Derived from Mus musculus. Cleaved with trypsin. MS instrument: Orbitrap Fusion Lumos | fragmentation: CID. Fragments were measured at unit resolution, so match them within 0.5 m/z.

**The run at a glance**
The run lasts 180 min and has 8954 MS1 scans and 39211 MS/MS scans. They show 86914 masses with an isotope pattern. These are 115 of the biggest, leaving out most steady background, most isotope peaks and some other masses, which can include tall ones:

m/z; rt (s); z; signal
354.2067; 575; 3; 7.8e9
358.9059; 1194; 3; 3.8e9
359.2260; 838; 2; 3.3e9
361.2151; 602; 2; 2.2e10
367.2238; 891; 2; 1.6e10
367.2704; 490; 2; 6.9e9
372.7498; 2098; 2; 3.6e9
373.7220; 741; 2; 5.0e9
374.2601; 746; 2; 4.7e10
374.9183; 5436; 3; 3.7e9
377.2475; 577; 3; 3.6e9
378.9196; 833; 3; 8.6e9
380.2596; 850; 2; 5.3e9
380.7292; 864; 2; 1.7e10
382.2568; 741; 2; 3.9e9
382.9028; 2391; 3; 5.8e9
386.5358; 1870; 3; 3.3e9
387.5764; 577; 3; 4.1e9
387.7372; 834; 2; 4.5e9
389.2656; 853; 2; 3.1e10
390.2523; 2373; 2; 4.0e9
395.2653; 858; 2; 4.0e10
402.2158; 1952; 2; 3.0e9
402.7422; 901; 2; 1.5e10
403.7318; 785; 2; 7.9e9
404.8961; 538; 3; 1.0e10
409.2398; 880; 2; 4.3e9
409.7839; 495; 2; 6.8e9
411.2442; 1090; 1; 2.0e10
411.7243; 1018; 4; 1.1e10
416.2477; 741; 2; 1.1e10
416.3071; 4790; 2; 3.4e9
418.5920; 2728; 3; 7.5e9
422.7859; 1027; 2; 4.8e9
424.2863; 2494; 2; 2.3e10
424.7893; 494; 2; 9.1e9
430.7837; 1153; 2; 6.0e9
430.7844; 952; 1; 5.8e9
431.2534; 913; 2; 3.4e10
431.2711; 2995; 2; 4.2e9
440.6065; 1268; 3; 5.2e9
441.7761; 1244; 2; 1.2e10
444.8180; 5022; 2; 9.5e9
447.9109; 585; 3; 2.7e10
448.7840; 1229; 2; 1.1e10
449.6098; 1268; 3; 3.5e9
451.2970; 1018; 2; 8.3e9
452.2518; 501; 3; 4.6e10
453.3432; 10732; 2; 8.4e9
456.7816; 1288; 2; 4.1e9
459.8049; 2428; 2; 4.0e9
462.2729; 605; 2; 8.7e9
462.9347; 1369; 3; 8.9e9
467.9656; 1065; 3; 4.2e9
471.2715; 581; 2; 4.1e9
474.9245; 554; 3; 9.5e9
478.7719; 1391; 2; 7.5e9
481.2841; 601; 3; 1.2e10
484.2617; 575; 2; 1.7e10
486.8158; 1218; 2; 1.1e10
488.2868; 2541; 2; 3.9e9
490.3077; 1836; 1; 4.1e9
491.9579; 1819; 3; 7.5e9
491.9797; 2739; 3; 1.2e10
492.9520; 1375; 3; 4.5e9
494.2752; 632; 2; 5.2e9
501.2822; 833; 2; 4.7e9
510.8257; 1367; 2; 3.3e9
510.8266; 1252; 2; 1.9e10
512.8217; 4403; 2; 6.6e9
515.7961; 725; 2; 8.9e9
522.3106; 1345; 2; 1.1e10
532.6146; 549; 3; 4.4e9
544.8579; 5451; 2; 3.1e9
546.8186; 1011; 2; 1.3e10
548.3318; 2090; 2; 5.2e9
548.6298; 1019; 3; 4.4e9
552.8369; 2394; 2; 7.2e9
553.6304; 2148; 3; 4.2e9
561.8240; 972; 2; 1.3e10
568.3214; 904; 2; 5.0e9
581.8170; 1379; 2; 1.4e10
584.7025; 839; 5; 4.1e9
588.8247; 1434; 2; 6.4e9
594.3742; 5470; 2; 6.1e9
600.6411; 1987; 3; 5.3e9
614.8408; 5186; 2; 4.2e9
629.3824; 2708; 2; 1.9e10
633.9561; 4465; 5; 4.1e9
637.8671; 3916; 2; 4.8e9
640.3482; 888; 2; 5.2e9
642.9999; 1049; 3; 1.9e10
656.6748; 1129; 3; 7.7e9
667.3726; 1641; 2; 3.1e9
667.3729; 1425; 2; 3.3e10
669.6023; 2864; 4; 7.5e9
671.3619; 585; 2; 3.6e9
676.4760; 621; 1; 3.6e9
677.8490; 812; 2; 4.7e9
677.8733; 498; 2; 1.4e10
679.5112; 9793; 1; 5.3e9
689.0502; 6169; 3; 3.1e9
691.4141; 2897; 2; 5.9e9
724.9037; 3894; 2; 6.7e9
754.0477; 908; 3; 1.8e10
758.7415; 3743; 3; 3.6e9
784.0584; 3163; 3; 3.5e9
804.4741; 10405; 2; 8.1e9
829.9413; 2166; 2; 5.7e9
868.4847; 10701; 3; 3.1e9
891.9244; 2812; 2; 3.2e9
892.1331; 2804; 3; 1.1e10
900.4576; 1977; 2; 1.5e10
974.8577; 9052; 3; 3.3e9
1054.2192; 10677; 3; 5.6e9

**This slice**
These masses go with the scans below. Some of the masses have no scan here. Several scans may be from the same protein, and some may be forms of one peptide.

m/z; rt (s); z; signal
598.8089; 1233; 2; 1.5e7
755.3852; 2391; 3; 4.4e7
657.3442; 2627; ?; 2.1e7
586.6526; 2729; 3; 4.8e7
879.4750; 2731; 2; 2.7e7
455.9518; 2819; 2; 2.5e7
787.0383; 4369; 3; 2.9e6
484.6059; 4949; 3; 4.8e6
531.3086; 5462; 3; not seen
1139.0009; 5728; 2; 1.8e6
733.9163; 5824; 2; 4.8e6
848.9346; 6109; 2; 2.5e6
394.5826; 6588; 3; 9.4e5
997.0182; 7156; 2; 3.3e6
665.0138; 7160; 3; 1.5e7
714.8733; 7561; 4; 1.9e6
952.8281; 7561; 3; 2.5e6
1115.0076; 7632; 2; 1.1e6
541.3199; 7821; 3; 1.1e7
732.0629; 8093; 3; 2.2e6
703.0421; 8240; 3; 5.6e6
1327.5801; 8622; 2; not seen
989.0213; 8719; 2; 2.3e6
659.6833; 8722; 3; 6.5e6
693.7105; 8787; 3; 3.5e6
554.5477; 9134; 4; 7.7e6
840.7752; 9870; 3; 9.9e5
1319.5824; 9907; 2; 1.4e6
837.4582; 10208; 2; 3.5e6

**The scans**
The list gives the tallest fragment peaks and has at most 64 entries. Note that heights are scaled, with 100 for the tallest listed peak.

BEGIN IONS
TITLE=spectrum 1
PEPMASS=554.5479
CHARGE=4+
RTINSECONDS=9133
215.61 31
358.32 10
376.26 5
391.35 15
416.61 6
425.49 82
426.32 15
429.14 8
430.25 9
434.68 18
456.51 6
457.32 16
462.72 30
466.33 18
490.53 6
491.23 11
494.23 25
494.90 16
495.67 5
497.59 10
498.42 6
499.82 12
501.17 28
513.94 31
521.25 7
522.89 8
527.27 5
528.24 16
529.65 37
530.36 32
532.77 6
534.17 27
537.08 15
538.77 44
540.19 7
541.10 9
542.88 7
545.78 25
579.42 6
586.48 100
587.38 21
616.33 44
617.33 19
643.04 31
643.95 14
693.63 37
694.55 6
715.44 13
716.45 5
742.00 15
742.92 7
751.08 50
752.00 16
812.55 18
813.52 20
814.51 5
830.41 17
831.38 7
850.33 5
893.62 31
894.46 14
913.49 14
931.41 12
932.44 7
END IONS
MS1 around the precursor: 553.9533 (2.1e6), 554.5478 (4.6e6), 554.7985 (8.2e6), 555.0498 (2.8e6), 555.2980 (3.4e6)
Rank 1: [+229.1629]-SLADVDTILAHTM[+15.9949]GDVRR (prob. 0.99)
Matched peaks:
* 215.61 = y3++ or b2++
* 391.35 = y10+++
* 429.14 = y11+++
* 430.25 = y3 or b2
* 462.72 = y12+++
* 494.23 = y8++
* 501.17 = b3 or y13+++
* 527.27 = y4-H2O
* 528.24 = y4-NH3 or y14-H2O+++
* 529.65 = y9++
* 534.17 = y14+++
* 579.42 = b9++
* 586.48 = y10++
* 616.33 = b4
* 617.33 = b4 M+1
* 643.04 = y11++
* 693.63 = y12++
* 715.44 = b5
* 716.45 = b5 M+1
* 751.08 = y13++
* 830.41 = b6
* 831.38 = b6 M+1
* 850.33 = y7
* 893.62 = y16++ or b15++
* 913.49 = b7-H2O
* 931.41 = b7
* 932.44 = b7 M+1

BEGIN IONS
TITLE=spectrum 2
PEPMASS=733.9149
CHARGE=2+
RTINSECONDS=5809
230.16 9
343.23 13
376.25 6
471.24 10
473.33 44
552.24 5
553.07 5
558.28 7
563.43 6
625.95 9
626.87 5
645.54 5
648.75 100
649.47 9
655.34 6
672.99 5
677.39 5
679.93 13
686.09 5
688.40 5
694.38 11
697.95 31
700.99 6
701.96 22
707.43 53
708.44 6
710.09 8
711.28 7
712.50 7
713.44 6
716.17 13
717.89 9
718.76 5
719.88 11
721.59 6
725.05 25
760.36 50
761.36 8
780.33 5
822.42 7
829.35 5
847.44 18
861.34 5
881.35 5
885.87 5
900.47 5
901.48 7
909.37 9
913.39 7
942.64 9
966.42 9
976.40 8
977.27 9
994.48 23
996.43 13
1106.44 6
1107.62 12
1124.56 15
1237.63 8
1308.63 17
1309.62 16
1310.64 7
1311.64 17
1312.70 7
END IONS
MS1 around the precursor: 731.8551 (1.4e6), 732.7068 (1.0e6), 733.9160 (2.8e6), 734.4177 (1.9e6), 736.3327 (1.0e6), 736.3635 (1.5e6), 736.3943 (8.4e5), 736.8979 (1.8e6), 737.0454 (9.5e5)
Rank 1: [+229.1629]-IQSSDSFPK[+229.1629] (prob. 0.99)
Matched peaks:
* 343.23 = b1
* 376.25 = y1
* 471.24 = b2
* 473.33 = y2
* 558.28 = b3
* 707.43 = y4
* 708.44 = y4 M+1
* 725.05 = precursor-H2O++
* 760.36 = b5
* 761.36 = b5 M+1
* 822.42 = y5
* 829.35 = b6-H2O
* 847.44 = b6
* 909.37 = y6
* 976.40 = b7-H2O
* 994.48 = b7
* 996.43 = y7
* 1106.44 = y8-H2O
* 1107.62 = y8-NH3
* 1124.56 = y8

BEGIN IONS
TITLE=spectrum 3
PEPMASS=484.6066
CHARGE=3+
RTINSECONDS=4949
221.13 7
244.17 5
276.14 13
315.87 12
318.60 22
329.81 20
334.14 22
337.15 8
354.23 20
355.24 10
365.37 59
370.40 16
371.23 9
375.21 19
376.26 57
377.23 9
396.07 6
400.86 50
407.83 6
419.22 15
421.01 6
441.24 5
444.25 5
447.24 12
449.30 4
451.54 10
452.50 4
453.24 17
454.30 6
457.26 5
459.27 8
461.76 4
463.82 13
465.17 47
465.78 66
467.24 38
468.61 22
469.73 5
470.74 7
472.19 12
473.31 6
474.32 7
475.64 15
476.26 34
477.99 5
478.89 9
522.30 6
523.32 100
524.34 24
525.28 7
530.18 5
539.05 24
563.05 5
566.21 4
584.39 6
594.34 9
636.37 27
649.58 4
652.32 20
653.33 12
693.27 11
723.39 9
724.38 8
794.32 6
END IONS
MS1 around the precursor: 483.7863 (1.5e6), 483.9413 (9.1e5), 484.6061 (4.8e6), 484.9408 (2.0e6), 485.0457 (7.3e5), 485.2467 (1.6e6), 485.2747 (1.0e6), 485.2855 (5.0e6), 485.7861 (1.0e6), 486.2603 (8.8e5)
Rank 1: [+229.1629]-SHGFAAEFK[+229.1629] (prob. 0.99)
Matched peaks:
* 329.81 = b4++
* 365.37 = b5++
* 376.26 = y1
* 377.23 = y1 M+1
* 400.86 = b6++
* 465.17 = b7++
* 478.89 = precursor-H2O+++
* 523.32 = y2
* 524.34 = y2 M+1
* 539.05 = b8++
* 652.32 = y3
* 723.39 = y4
* 794.32 = y5

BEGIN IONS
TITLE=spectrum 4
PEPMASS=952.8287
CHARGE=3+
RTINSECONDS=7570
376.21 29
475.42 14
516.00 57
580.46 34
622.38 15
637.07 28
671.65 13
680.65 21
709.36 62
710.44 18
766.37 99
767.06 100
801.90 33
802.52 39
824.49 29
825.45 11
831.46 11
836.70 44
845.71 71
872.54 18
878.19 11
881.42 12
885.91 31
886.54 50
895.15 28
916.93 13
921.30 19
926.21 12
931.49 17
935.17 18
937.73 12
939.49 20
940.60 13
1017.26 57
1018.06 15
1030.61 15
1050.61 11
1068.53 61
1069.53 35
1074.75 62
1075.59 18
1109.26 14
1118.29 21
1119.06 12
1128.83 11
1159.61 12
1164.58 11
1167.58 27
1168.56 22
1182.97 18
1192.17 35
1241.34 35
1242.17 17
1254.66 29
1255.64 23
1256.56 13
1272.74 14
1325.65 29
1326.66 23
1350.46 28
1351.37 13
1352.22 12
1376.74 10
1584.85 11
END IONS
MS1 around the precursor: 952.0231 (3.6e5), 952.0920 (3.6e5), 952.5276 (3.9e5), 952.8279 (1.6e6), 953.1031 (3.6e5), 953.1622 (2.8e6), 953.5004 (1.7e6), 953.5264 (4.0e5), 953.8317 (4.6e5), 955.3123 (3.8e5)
Rank 1: [+229.1629]-K[+229.1629]QEADELSGDASVEDDSFVK[+229.1629] (prob. 0.99)
Matched peaks:
* 376.21 = y1
* 475.42 = y2
* 516.00 = b5++
* 580.46 = b6++
* 622.38 = y3
* 637.07 = b7++
* 680.65 = b8++
* 709.36 = y4
* 710.44 = y4 M+1
* 766.37 = b10++
* 801.90 = b11++
* 824.49 = y5
* 825.45 = y5 M+1
* 845.71 = b12++
* 885.91 = b13-H2O++
* 895.15 = b13++
* 939.49 = y6
* 940.60 = y6 M+1
* 1017.26 = b15++
* 1030.61 = b5
* 1068.53 = y7
* 1069.53 = y7 M+1
* 1074.75 = b16++
* 1109.26 = b17-H2O++
* 1118.29 = b17++
* 1159.61 = b6
* 1167.58 = y8
* 1168.56 = y8 M+1
* 1241.34 = b19++
* 1254.66 = y9
* 1272.74 = b7
* 1325.65 = y10
* 1326.66 = y10 M+1
* 1584.85 = b11-H2O or y13

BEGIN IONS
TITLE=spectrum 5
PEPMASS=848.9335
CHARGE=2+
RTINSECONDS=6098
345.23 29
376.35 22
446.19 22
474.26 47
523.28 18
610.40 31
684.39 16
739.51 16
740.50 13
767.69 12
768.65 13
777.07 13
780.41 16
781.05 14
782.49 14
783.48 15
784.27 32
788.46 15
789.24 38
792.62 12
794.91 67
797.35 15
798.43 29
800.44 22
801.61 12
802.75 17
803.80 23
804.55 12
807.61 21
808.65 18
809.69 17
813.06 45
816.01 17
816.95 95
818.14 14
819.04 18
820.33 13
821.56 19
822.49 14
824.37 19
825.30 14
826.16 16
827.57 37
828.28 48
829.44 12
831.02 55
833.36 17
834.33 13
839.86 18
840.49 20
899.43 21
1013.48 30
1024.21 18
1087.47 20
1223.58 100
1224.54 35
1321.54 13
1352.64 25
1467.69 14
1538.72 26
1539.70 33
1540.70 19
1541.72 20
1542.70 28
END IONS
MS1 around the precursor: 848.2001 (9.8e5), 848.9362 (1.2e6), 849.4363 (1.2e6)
Rank 1: [+229.1629]-DEPINC[+57.0215]ESFK[+229.1629] (prob. 0.99)
Matched peaks:
* 345.23 = b1
* 376.35 = y1
* 446.19 = a2
* 474.26 = b2
* 523.28 = y2
* 610.40 = y3
* 684.39 = b4
* 739.51 = y4
* 780.41 = b5-H2O
* 798.43 = b5
* 839.86 = precursor-H2O++
* 899.43 = y5
* 1013.48 = y6
* 1087.47 = b7
* 1223.58 = y8
* 1224.54 = y8 M+1
* 1321.54 = b9
* 1352.64 = y9

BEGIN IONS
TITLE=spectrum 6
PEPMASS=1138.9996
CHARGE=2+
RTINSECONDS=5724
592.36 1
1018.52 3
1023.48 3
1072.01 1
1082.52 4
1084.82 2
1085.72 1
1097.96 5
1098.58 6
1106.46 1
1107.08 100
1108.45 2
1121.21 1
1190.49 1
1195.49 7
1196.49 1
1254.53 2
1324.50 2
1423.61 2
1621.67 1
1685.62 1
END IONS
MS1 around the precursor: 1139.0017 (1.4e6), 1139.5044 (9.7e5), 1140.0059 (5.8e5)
Rank 1: [+229.1629]-SGNSW[+31.9898]TEGDEVM[+15.9949]LTC[+57.0215]SAR (prob. 0.35)
Matched peaks:
* 1023.48 = b7
* 1082.52 = y9
* 1195.49 = b9
* 1196.49 = b9 M+1
* 1254.53 = y11
* 1324.50 = b10
* 1423.61 = b11
* 1685.62 = y14-NH3

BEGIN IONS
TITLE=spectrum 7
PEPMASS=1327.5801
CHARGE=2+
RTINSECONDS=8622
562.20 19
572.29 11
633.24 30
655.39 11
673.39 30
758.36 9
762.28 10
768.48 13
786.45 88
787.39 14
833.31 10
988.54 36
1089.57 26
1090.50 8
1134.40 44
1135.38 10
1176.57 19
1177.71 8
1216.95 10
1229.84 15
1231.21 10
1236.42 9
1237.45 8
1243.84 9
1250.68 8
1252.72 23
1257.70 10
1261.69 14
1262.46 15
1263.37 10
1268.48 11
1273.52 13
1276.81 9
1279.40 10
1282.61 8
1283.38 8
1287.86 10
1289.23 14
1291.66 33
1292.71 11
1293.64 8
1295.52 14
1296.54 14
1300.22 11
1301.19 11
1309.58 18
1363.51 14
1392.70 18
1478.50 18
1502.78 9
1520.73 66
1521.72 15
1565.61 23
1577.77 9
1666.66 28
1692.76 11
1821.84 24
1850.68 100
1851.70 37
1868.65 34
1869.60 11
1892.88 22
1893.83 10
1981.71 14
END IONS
Rank 1: [+229.1629]-DNLTLW[+15.9949]TSDTQGDEAEAGEGGEN (prob. 0.90)
Matched peaks:
* 562.20 = y6
* 572.29 = b3
* 633.24 = y7
* 655.39 = b4-H2O
* 673.39 = b4
* 758.36 = a5
* 762.28 = y8
* 768.48 = b5-H2O
* 786.45 = b5
* 787.39 = b5 M+1
* 833.31 = y9
* 988.54 = b6
* 1089.57 = b7
* 1090.50 = b7 M+1
* 1134.40 = y12
* 1135.38 = y12 M+1
* 1176.57 = b8
* 1177.71 = b8 M+1
* 1262.46 = y13
* 1263.37 = y13 M+1
* 1291.66 = b9
* 1292.71 = b9 M+1
* 1363.51 = y14
* 1392.70 = b10
* 1478.50 = y15
* 1502.78 = b11-H2O
* 1520.73 = b11
* 1521.72 = b11 M+1
* 1565.61 = y16
* 1577.77 = b12
* 1666.66 = y17
* 1692.76 = b13
* 1821.84 = b14
* 1868.65 = y18
* 1869.60 = y18 M+1
* 1892.88 = b15
* 1893.83 = b15 M+1
* 1981.71 = y19

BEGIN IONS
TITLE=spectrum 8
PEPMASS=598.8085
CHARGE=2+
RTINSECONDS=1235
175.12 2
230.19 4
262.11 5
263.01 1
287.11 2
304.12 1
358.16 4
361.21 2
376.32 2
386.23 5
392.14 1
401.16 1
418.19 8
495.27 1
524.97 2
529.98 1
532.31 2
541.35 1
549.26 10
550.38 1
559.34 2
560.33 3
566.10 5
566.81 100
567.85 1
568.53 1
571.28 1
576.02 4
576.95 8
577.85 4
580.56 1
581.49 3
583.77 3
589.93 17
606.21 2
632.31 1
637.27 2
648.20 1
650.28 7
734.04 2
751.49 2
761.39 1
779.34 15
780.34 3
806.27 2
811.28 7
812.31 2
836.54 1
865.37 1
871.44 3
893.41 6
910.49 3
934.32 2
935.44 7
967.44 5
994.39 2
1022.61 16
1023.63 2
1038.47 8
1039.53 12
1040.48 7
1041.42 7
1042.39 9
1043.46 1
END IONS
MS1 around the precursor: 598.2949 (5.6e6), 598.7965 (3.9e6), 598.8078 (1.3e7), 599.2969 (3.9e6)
Rank 1: [+229.1629]-GVYTENER (prob. 0.99)
Matched peaks:
* 175.12 = y1
* 358.16 = a2
* 386.23 = b2
* 418.19 = y3
* 549.26 = b3
* 550.38 = b3 M+1
* 589.93 = precursor-H2O++
* 650.28 = b4
* 779.34 = b5
* 780.34 = b5 M+1
* 811.28 = y6
* 812.31 = y6 M+1
* 893.41 = b6
* 910.49 = y7
* 994.39 = a7
* 1022.61 = b7
* 1023.63 = b7 M+1

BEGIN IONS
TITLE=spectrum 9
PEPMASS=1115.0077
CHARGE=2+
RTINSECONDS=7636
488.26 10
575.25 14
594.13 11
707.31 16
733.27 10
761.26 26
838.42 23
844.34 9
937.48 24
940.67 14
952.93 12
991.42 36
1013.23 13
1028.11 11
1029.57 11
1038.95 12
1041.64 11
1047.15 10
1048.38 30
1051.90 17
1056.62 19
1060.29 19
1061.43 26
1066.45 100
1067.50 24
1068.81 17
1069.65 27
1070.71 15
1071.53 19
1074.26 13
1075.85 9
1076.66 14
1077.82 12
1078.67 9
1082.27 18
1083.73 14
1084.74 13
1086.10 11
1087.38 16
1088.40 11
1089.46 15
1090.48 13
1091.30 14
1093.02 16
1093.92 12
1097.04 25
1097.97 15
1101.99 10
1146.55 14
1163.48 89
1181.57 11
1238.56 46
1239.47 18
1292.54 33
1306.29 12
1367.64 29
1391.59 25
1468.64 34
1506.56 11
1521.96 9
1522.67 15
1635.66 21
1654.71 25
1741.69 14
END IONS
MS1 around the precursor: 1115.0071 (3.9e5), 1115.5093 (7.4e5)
Rank 1: [+229.1629]-SGNSWTEGDEVMLTC[+57.0215]SAR (prob. 0.99)
Matched peaks:
* 488.26 = b3
* 575.25 = b4
* 594.13 = y5
* 707.31 = y6
* 733.27 = a5
* 761.26 = b5
* 838.42 = y7
* 844.34 = b6-H2O
* 937.48 = y8
* 991.42 = b7
* 1048.38 = b8
* 1066.45 = y9
* 1067.50 = y9 M+1
* 1146.55 = b9-NH3
* 1163.48 = b9
* 1181.57 = y10
* 1238.56 = y11
* 1239.47 = y11 M+1
* 1292.54 = b10
* 1367.64 = y12
* 1391.59 = b11
* 1468.64 = y13
* 1522.67 = b12
* 1635.66 = b13
* 1654.71 = y14
* 1741.69 = y15

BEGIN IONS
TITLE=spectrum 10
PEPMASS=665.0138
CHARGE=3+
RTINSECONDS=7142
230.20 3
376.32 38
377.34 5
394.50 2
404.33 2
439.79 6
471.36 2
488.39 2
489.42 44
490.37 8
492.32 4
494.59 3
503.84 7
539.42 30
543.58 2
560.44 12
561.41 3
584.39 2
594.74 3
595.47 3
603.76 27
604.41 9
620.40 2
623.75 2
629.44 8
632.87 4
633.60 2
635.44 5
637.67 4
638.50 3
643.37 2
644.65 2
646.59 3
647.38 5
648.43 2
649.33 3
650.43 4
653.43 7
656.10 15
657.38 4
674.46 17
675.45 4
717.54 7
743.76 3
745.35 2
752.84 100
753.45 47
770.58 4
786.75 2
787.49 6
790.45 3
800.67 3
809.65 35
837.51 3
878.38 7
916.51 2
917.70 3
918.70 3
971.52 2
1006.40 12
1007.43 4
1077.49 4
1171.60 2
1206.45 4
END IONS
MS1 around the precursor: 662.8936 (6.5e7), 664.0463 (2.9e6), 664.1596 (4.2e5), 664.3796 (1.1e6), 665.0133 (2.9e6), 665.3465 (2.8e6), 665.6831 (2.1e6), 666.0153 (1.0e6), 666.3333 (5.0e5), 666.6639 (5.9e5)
Rank 1: [+229.1629]-EEM[+15.9949]DGAQAELNALK[+229.1629] (prob. 0.99)
Matched peaks:
* 376.32 = y1
* 377.34 = y1 M+1
* 471.36 = y2-H2O
* 488.39 = b2
* 489.42 = y2
* 490.37 = y2 M+1
* 503.84 = b7++
* 539.42 = b8++
* 560.44 = y3
* 561.41 = y3 M+1
* 603.76 = b9++
* 635.44 = b3
* 674.46 = y4
* 675.45 = y4 M+1
* 717.54 = b11++
* 752.84 = b12++
* 753.45 = y12++
* 787.49 = y5
* 809.65 = b13++
* 878.38 = b6
* 916.51 = y6
* 1006.40 = b7
* 1007.43 = b7 M+1
* 1077.49 = b8
* 1206.45 = b9

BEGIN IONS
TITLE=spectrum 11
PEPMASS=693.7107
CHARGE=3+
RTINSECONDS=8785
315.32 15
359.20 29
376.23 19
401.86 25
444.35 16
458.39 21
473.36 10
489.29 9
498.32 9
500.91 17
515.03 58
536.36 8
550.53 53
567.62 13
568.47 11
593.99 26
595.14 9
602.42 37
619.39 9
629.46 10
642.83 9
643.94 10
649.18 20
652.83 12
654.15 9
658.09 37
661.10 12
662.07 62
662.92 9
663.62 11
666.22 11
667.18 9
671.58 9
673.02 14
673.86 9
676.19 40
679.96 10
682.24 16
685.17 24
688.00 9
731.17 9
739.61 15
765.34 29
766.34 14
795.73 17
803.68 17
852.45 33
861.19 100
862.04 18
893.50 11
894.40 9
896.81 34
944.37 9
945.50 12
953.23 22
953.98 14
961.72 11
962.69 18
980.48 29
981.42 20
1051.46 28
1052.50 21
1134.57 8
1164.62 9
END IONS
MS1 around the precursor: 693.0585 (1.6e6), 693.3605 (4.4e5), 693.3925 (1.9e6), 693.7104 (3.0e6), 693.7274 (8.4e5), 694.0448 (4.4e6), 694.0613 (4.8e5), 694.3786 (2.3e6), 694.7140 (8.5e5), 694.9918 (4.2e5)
Rank 1: [+229.1629]-REPW[+3.9949]LLASQYQDAIR (prob. 0.85)
Matched peaks:
* 359.20 = y3
* 401.86 = b4++
* 458.39 = b5++
* 515.03 = b6++
* 550.53 = b7++
* 593.99 = b8++
* 602.42 = y5
* 658.09 = b9++
* 688.00 = precursor-H2O+++
* 739.61 = b10++
* 765.34 = y6
* 766.34 = y6 M+1
* 803.68 = b11++
* 861.19 = b12++
* 893.50 = y7
* 896.81 = b13++
* 953.23 = b14++
* 980.48 = y8
* 981.42 = y8 M+1
* 1051.46 = y9
* 1052.50 = y9 M+1
* 1164.62 = y10

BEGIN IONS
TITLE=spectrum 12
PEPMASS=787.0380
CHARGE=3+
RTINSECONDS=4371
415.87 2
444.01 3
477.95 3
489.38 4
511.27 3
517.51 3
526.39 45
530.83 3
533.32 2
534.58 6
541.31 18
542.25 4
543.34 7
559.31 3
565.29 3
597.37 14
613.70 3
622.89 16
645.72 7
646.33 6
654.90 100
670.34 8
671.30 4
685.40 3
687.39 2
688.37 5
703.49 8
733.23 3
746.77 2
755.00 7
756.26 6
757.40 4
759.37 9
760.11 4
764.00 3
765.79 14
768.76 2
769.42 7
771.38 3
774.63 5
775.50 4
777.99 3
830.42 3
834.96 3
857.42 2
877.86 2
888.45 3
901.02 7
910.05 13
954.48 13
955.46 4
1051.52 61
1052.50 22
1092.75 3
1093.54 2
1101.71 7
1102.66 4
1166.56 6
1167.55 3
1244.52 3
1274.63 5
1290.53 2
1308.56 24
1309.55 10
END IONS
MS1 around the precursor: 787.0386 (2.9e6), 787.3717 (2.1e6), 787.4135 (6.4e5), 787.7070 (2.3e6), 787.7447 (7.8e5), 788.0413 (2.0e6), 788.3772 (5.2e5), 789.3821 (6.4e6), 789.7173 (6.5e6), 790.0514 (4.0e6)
Rank 1: [+229.1629]-W[+3.9949]LHC[+57.0215]M[+15.9949]TDDPPTTNPPTAR (prob. 0.90)
Matched peaks:
* 526.39 = y10++
* 533.32 = b2
* 541.31 = y5
* 542.25 = y5 M+1
* 597.37 = b7++
* 654.90 = b8++
* 670.34 = b3
* 671.30 = b3 M+1
* 703.49 = b9++
* 765.79 = y14++
* 830.42 = b4
* 857.42 = y8
* 910.05 = b13++
* 954.48 = y9
* 955.46 = y9 M+1
* 1051.52 = y10
* 1052.50 = y10 M+1
* 1166.56 = y11
* 1167.55 = y11 M+1
* 1290.53 = b8-H2O
* 1308.56 = b8
* 1309.55 = b8 M+1

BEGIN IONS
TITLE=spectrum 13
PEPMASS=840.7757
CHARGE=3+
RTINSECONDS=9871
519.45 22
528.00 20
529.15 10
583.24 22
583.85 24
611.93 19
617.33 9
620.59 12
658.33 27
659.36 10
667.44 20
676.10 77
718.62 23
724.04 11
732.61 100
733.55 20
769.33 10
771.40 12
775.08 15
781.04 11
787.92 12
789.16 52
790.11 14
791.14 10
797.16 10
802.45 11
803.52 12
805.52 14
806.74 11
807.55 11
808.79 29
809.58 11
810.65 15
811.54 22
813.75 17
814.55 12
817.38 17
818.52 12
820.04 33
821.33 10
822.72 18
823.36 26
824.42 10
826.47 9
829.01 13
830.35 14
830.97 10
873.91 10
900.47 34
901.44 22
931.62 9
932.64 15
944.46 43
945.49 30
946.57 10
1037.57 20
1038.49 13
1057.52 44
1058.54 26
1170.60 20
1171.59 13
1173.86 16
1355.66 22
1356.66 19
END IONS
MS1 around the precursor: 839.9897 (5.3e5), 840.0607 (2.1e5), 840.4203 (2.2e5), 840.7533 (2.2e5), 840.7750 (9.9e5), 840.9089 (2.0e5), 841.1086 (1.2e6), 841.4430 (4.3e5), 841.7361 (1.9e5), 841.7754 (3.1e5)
Rank 1: [+229.1629]-AELDLEHQGQLLTPEEVVDR (prob. 0.99)
Matched peaks:
* 519.45 = b7++
* 583.24 = b8++
* 611.93 = b9++
* 617.33 = y5
* 658.33 = b4
* 659.36 = b4 M+1
* 676.10 = b10++
* 732.61 = b11++
* 771.40 = b5
* 789.16 = b12++
* 900.47 = b6
* 901.44 = b6 M+1
* 944.46 = y8
* 945.49 = y8 M+1
* 1037.57 = b7
* 1038.49 = b7 M+1
* 1057.52 = y9
* 1058.54 = y9 M+1
* 1170.60 = y10
* 1171.59 = y10 M+1
* 1173.86 = b19++
* 1355.66 = y12
* 1356.66 = y12 M+1

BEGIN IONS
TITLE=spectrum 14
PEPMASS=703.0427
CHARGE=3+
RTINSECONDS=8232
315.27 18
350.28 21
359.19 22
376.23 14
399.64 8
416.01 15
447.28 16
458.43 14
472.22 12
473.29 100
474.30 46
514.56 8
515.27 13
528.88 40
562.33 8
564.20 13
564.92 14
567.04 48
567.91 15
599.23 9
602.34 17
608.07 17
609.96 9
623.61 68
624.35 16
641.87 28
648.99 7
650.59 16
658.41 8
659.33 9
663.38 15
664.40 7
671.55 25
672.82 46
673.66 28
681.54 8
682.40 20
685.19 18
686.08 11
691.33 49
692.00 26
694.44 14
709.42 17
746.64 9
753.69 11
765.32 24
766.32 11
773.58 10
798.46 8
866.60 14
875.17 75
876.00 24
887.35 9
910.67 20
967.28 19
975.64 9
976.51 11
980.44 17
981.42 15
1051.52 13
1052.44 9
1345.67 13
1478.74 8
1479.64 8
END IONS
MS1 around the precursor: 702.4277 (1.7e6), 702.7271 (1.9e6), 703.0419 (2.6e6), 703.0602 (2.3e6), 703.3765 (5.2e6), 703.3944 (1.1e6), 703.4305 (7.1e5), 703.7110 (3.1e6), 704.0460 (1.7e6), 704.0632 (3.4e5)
Relative to scan 11, this peptide measures about 28.00 Da heavier. Shared peaks include scan 11's y3, y5, y6, y8 and y9. Moved by the same mass, divided by the ion's charge: that scan's b5++ to 472.22, b6++ to 528.88, b7++ to 564.20, b8++ to 608.07, b10++ to 753.69.
Rank 1: [+229.1629]-REPW[+31.9898]LLASQYQDAIR (prob. 0.75)
Matched peaks:
* 359.19 = y3
* 447.28 = y7++
* 472.22 = b5++
* 515.27 = b2
* 528.88 = b6++
* 564.20 = b7++
* 602.34 = y5
* 608.07 = b8++
* 753.69 = b10++
* 765.32 = y6
* 766.32 = y6 M+1
* 875.17 = b12++
* 910.67 = b13++
* 967.28 = b14++
* 980.44 = y8
* 1051.52 = y9
* 1052.44 = y9 M+1
* 1478.74 = y12-NH3
* 1479.64 = y12-NH3 M+1

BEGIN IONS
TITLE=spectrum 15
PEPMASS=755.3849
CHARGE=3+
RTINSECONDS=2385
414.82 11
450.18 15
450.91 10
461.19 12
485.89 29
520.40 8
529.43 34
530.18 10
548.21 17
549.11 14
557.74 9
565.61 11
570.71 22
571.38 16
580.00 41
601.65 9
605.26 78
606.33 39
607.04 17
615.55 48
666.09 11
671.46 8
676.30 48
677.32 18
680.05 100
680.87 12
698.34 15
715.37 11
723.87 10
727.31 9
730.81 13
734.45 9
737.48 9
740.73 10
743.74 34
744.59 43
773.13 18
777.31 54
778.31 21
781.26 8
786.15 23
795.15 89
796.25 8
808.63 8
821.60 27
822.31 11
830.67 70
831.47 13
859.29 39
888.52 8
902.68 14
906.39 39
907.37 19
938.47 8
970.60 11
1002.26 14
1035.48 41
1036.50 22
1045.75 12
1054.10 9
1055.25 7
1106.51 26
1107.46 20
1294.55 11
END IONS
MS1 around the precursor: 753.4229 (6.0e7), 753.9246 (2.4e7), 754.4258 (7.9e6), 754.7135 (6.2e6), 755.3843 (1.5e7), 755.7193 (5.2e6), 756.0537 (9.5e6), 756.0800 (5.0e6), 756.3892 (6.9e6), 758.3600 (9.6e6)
Rank 1: [+229.1629]-RAGNSLAASTAEETAGSAQSR (prob. 0.99)
Matched peaks:
* 414.82 = b6++
* 450.18 = b7++
* 461.19 = y4
* 485.89 = b8++
* 520.40 = b9-H2O++
* 529.43 = b9++
* 548.21 = y5
* 580.00 = b10++
* 605.26 = y6
* 606.33 = y6 M+1
* 615.55 = b11++
* 676.30 = y7
* 677.32 = y7 M+1
* 680.05 = b12++
* 698.34 = b5-NH3
* 715.37 = b5
* 744.59 = b13++
* 777.31 = y8
* 778.31 = y8 M+1
* 795.15 = b14++
* 821.60 = b15-H2O++
* 830.67 = b15++
* 859.29 = b16++
* 888.52 = y9-H2O
* 902.68 = b17++
* 906.39 = y9
* 907.37 = y9 M+1
* 938.47 = b18++
* 970.60 = b8
* 1002.26 = b19++
* 1035.48 = y10
* 1036.50 = y10 M+1
* 1045.75 = b20++
* 1106.51 = y11
* 1107.46 = y11 M+1
* 1294.55 = y13

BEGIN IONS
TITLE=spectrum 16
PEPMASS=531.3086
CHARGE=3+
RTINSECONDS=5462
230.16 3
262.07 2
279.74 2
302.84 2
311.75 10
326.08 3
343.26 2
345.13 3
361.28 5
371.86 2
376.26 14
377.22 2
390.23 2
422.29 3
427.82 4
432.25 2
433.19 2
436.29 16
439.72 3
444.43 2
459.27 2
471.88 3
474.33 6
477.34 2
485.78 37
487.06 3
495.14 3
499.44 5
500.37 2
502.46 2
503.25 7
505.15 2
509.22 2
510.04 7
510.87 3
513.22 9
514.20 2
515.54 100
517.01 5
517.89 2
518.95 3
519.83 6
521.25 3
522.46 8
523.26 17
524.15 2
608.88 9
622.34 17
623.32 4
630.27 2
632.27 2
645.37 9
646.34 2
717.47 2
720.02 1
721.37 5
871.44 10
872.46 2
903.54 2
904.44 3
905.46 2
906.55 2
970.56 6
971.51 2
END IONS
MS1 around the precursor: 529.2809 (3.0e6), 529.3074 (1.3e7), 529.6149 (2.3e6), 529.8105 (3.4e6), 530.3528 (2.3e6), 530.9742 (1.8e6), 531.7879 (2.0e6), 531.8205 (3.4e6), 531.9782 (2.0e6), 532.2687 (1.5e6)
Rank 1: [+229.1629]-TISNPEVVM[+15.9949]K[+229.1629] (prob. 0.99)
Matched peaks:
* 311.75 = y3++
* 361.28 = y4++
* 371.86 = b5++
* 376.26 = y1
* 377.22 = y1 M+1
* 436.29 = b6++
* 474.33 = y6++
* 485.78 = b7++
* 503.25 = a3
* 513.22 = b3-H2O
* 514.20 = b3-H2O M+1
* 522.46 = y7-H2O++
* 523.26 = y2
* 524.15 = y2 M+1
* 608.88 = b9++
* 622.34 = y3
* 623.32 = y3 M+1
* 645.37 = b4
* 646.34 = b4 M+1
* 721.37 = y4
* 871.44 = b6
* 872.46 = b6 M+1
* 970.56 = b7
* 971.51 = b7 M+1

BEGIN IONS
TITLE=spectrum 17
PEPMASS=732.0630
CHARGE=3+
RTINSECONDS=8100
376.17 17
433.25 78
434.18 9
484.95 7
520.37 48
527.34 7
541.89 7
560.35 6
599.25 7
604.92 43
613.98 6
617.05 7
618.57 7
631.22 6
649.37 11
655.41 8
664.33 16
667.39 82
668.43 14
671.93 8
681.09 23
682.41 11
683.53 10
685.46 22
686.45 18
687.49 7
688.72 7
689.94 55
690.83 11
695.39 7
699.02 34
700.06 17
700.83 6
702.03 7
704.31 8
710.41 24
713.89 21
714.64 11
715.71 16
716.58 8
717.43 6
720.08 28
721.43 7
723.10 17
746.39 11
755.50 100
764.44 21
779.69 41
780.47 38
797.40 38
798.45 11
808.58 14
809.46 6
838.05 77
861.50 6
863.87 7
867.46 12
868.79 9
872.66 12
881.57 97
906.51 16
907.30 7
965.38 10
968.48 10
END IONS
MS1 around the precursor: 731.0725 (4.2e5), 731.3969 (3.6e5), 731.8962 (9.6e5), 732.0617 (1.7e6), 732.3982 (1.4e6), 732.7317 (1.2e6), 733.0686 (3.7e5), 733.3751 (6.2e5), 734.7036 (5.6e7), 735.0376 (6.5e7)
Rank 1: [+229.1629]-PAEAQAPSSSATSLFSGK[+229.1629] (prob. 0.99)
Matched peaks:
* 376.17 = y1
* 433.25 = y2
* 434.18 = y2 M+1
* 484.95 = y7++
* 520.37 = y3
* 527.34 = b3
* 604.92 = b11-H2O++
* 613.98 = b11++
* 649.37 = y4-H2O
* 655.41 = b12-H2O++
* 664.33 = b12++
* 667.39 = y4
* 668.43 = y4 M+1
* 699.02 = b13-H2O++ or y12++
* 755.50 = b14-H2O++
* 764.44 = b14++
* 780.47 = y5
* 797.40 = b6
* 798.45 = b6 M+1
* 838.05 = b15++
* 867.46 = y6
* 872.66 = b16-H2O++
* 881.57 = b16++
* 968.48 = y7

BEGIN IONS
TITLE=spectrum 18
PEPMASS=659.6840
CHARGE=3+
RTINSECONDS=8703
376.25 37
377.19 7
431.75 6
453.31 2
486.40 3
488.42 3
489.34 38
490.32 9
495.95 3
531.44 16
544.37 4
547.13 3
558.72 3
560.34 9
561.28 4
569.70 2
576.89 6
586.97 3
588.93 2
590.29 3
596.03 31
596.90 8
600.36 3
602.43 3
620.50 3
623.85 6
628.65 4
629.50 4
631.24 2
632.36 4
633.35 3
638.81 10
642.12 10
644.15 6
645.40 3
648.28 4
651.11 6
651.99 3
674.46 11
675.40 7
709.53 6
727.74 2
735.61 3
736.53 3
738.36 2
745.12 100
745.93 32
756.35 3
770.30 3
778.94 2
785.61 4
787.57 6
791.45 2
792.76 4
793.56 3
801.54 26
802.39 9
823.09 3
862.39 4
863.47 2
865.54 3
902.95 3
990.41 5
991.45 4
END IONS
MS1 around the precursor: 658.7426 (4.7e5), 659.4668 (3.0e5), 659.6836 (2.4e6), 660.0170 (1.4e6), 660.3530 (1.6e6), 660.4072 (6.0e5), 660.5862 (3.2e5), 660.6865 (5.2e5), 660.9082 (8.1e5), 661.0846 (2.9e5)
Against scan 10, this peptide measures about 15.99 Da lighter. Shared peaks include scan 10's y1, y2, y3, y4 and y5. Moved by the same mass, divided by the ion's charge: scan 10's b6 to 862.39, b7 to 990.41, b8++ to 531.44, b9++ to 596.03, b12++ to 745.12.
Rank 1: [+229.1629]-EEMDGAQAELNALK[+229.1629] (prob. 0.99)
Matched peaks:
* 376.25 = y1
* 377.19 = y1 M+1
* 489.34 = y2
* 490.32 = y2 M+1
* 531.44 = b8++
* 560.34 = y3
* 561.28 = y3 M+1
* 596.03 = b9++
* 674.46 = y4
* 745.12 = b12++
* 787.57 = y5
* 801.54 = b13++
* 862.39 = b6
* 863.47 = b6 M+1
* 990.41 = b7

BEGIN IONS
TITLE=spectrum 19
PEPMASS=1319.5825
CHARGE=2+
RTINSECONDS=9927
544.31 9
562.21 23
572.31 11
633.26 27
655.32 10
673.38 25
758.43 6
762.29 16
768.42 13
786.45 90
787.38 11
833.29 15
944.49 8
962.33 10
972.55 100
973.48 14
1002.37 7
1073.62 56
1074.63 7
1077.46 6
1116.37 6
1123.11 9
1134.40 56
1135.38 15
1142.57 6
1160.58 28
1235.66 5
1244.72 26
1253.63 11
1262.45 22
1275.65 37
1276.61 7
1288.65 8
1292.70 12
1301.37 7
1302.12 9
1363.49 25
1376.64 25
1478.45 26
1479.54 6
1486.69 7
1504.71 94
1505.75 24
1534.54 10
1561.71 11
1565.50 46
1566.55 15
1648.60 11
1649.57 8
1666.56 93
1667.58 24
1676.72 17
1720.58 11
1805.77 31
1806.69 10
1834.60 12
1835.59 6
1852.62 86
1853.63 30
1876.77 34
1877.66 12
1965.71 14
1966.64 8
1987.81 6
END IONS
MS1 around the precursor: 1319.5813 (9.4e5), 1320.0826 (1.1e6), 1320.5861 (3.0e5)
Against scan 7, the neutral mass is about 16.00 Da lighter. Shared peaks include scan 7's y8, y9, y12, y13, y14, y15, y16 and y17. Moved by the same mass: that scan's b6 to 972.55, b7 to 1073.62, b8 to 1160.58, b9 to 1275.65, b10 to 1376.64.
Rank 1: [+229.1629]-DNLTLWTSDTQGDEAEAGEGGEN (prob. 0.99)
Matched peaks:
* 544.31 = a3
* 562.21 = y6
* 572.31 = b3
* 633.26 = y7
* 655.32 = b4-H2O
* 673.38 = b4
* 758.43 = a5
* 762.29 = y8
* 768.42 = b5-H2O
* 786.45 = b5
* 787.38 = b5 M+1
* 833.29 = y9
* 944.49 = a6
* 962.33 = y10
* 972.55 = b6
* 973.48 = b6 M+1
* 1073.62 = b7
* 1074.63 = b7 M+1
* 1077.46 = y11
* 1116.37 = y12-H2O
* 1134.40 = y12
* 1135.38 = y12 M+1
* 1142.57 = b8-H2O
* 1160.58 = b8
* 1262.45 = y13
* 1275.65 = b9
* 1276.61 = b9 M+1
* 1363.49 = y14
* 1376.64 = b10
* 1478.45 = y15
* 1479.54 = y15 M+1
* 1486.69 = b11-H2O
* 1504.71 = b11
* 1505.75 = b11 M+1
* 1561.71 = b12
* 1565.50 = y16
* 1566.55 = y16 M+1
* 1648.60 = y17-H2O
* 1666.56 = y17
* 1667.58 = y17 M+1
* 1676.72 = b13
* 1805.77 = b14
* 1806.69 = b14 M+1
* 1834.60 = y18-H2O
* 1852.62 = y18
* 1853.63 = y18 M+1
* 1876.77 = b15
* 1877.66 = b15 M+1
* 1965.71 = y19
* 1966.64 = y19 M+1
* 1987.81 = b16-H2O

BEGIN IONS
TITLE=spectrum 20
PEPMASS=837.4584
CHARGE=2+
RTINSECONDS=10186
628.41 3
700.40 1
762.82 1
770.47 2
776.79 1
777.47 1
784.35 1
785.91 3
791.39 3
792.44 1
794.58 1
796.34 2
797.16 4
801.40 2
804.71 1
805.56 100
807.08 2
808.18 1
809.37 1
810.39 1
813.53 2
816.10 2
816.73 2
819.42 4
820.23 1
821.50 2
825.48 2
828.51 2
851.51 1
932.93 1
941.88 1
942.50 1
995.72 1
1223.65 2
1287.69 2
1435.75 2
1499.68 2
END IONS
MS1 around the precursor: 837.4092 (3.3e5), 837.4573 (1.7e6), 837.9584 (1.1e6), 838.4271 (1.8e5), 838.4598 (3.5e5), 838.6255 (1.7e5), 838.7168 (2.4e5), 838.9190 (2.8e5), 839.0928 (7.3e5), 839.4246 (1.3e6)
Rank 1: [+229.1629]-ENQM[+15.9949]LLSLLPDR (prob. 0.90)
Matched peaks:
* 828.51 = precursor-H2O++
* 1287.69 = b9

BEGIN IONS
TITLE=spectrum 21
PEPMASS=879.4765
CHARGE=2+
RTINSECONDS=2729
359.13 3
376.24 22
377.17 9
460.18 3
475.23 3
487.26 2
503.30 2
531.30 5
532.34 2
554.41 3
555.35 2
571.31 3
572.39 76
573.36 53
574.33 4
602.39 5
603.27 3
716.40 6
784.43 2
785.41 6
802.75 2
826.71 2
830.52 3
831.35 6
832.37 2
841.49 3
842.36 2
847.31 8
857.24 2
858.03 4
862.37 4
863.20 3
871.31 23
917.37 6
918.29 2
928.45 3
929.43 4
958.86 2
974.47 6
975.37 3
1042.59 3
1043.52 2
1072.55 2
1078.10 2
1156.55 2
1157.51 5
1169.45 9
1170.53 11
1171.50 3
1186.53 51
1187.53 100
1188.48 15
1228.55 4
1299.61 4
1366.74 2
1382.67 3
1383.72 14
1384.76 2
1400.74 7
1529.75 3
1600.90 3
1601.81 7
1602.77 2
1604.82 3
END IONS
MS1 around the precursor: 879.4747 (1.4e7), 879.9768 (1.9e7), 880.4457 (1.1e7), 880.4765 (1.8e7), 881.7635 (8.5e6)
Rank 1: [+229.1629]-ETAANNSGPDPVK[+229.1629] (prob. 0.99)
Matched peaks:
* 359.13 = b1
* 376.24 = y1
* 460.18 = b2
* 475.23 = y2
* 503.30 = a3
* 531.30 = b3
* 554.41 = y3-H2O
* 572.39 = y3
* 602.39 = b4
* 716.40 = b5
* 784.43 = y5
* 830.52 = b6
* 841.49 = y6
* 871.31 = precursor-NH3++
* 917.37 = b7
* 918.29 = b7 M+1
* 928.45 = y7
* 974.47 = b8
* 975.37 = b8 M+1
* 1042.59 = y8
* 1156.55 = y9
* 1169.45 = b10-NH3
* 1186.53 = b10

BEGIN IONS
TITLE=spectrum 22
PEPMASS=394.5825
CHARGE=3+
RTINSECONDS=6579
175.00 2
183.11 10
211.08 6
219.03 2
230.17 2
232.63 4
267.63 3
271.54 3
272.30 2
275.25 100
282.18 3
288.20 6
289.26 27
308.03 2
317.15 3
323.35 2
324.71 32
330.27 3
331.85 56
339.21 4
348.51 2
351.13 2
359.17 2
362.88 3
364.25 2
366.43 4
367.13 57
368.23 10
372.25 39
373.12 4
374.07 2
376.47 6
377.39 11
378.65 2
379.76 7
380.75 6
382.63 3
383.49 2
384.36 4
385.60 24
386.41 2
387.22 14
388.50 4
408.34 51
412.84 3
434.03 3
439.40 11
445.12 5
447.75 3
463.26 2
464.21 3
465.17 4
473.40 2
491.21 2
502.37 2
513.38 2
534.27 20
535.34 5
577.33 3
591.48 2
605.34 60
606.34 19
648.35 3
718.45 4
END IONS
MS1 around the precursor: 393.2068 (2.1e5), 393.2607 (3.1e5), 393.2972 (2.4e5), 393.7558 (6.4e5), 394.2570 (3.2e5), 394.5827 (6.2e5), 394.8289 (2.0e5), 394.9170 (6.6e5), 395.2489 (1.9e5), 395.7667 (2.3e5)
Rank 1: [+229.1629]-HPLAFVIR (prob. 0.99)
Matched peaks:
* 175.00 = y1
* 267.63 = y4++
* 288.20 = y2
* 289.26 = b3++
* 324.71 = b4++
* 339.21 = a1
* 367.13 = b1
* 368.23 = b1 M+1
* 387.22 = y3
* 408.34 = y7++
* 447.75 = b6++
* 464.21 = b2
* 534.27 = y4
* 535.34 = y4 M+1
* 577.33 = b3
* 605.34 = y5
* 606.34 = y5 M+1
* 648.35 = b4
* 718.45 = y6

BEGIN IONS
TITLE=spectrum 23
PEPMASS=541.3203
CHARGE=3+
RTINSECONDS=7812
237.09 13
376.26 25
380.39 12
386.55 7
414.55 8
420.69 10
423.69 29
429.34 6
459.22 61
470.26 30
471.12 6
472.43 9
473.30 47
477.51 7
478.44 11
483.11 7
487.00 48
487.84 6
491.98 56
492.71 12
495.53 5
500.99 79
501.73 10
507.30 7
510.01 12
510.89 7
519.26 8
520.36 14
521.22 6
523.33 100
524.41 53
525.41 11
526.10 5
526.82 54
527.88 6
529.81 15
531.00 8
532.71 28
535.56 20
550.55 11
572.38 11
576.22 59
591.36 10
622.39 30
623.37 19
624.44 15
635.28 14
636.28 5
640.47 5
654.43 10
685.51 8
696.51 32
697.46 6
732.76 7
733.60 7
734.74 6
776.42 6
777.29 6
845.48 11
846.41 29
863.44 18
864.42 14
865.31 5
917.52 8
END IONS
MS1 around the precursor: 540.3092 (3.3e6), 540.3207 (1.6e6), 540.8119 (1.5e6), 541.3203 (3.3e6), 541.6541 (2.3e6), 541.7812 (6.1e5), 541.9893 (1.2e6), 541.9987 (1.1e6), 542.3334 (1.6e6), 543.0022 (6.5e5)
Rank 1: [+229.1629]-LQFGTSHVFK[+229.1629] (prob. 0.99)
Matched peaks:
* 376.26 = y1
* 491.98 = b7-H2O++
* 500.99 = b7++
* 523.33 = y2
* 535.56 = precursor-H2O+++
* 550.55 = b8++
* 576.22 = y8++
* 622.39 = y3
* 640.47 = y9++
* 776.42 = b5
* 845.48 = b6-H2O
* 846.41 = y5
* 863.44 = b6

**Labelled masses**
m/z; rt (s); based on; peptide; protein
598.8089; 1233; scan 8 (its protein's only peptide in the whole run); [+229.1629]-GVYTENER; Gpr143 (rests on one peptide)
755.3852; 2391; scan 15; [+229.1629]-RAGNSLAASTAEETAGSAQSR; Lamb2
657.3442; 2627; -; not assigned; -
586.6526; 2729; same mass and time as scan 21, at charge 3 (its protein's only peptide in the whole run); [+229.1629]-ETAANNSGPDPVK[+229.1629]; Map7d1 (rests on one peptide)
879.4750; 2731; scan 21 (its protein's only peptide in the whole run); [+229.1629]-ETAANNSGPDPVK[+229.1629]; Map7d1 (rests on one peptide)
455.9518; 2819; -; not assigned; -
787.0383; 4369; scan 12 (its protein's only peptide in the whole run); [+229.1629]-W[+3.9949]LHC[+57.0215]M[+15.9949]TDDPPTTNPPTAR; Ndufa12 (rests on one peptide)
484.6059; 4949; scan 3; [+229.1629]-SHGFAAEFK[+229.1629]; Adar
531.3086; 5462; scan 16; [+229.1629]-TISNPEVVM[+15.9949]K[+229.1629]; Afdn
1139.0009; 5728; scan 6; [+229.1629]-SGNSW[+31.9898]TEGDEVM[+15.9949]LTC[+57.0215]SAR (only a guess); Bcam, if the peptide is right
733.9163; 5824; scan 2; [+229.1629]-IQSSDSFPK[+229.1629]; Trio
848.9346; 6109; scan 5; [+229.1629]-DEPINC[+57.0215]ESFK[+229.1629]; Ptprz1
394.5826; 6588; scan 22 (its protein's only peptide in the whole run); [+229.1629]-HPLAFVIR; Rpl7l1 (rests on one peptide)
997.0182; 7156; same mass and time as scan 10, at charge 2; [+229.1629]-EEM[+15.9949]DGAQAELNALK[+229.1629]; Tsg101
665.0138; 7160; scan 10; [+229.1629]-EEM[+15.9949]DGAQAELNALK[+229.1629]; Tsg101
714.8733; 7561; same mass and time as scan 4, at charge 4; [+229.1629]-K[+229.1629]QEADELSGDASVEDDSFVK[+229.1629]; Sltm
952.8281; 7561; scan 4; [+229.1629]-K[+229.1629]QEADELSGDASVEDDSFVK[+229.1629]; Sltm
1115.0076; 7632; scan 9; [+229.1629]-SGNSWTEGDEVMLTC[+57.0215]SAR; Bcam
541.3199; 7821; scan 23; [+229.1629]-LQFGTSHVFK[+229.1629]; Afdn
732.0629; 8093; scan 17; [+229.1629]-PAEAQAPSSSATSLFSGK[+229.1629]; Adar
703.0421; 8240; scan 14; [+229.1629]-REPW[+31.9898]LLASQYQDAIR (uncertain); Ganab, if the peptide is right
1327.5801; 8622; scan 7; [+229.1629]-DNLTLW[+15.9949]TSDTQGDEAEAGEGGEN; Ywhaz
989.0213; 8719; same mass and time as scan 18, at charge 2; [+229.1629]-EEMDGAQAELNALK[+229.1629]; Tsg101
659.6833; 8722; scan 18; [+229.1629]-EEMDGAQAELNALK[+229.1629]; Tsg101
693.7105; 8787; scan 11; [+229.1629]-REPW[+3.9949]LLASQYQDAIR; Ganab
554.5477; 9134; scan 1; [+229.1629]-SLADVDTILAHTM[+15.9949]GDVRR; Lamb2
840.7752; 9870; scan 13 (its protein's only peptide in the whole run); [+229.1629]-AELDLEHQGQLLTPEEVVDR; Guca1b (rests on one peptide)
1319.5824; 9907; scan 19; [+229.1629]-DNLTLWTSDTQGDEAEAGEGGEN; Ywhaz
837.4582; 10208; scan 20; [+229.1629]-ENQM[+15.9949]LLSLLPDR; Mapda

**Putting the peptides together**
- Scans 1 and 15: 2 peptides of Laminin subunit beta-2 (Lamb2, Q61292). These scans cover residues 1566-1583 and 1675-1695 of its 1799 residues.
- Scans 3 and 17: 2 peptides of Double-stranded RNA-specific adenosine deaminase (Adar, Q99MU3). These scans cover residues 549-566 and 686-694 of its 1178 residues.
- Scans 16 and 23: 2 peptides of Afadin (Afdn, Q9QZQ1). These scans cover residues 214-223 and 489-498 of its 1820 residues.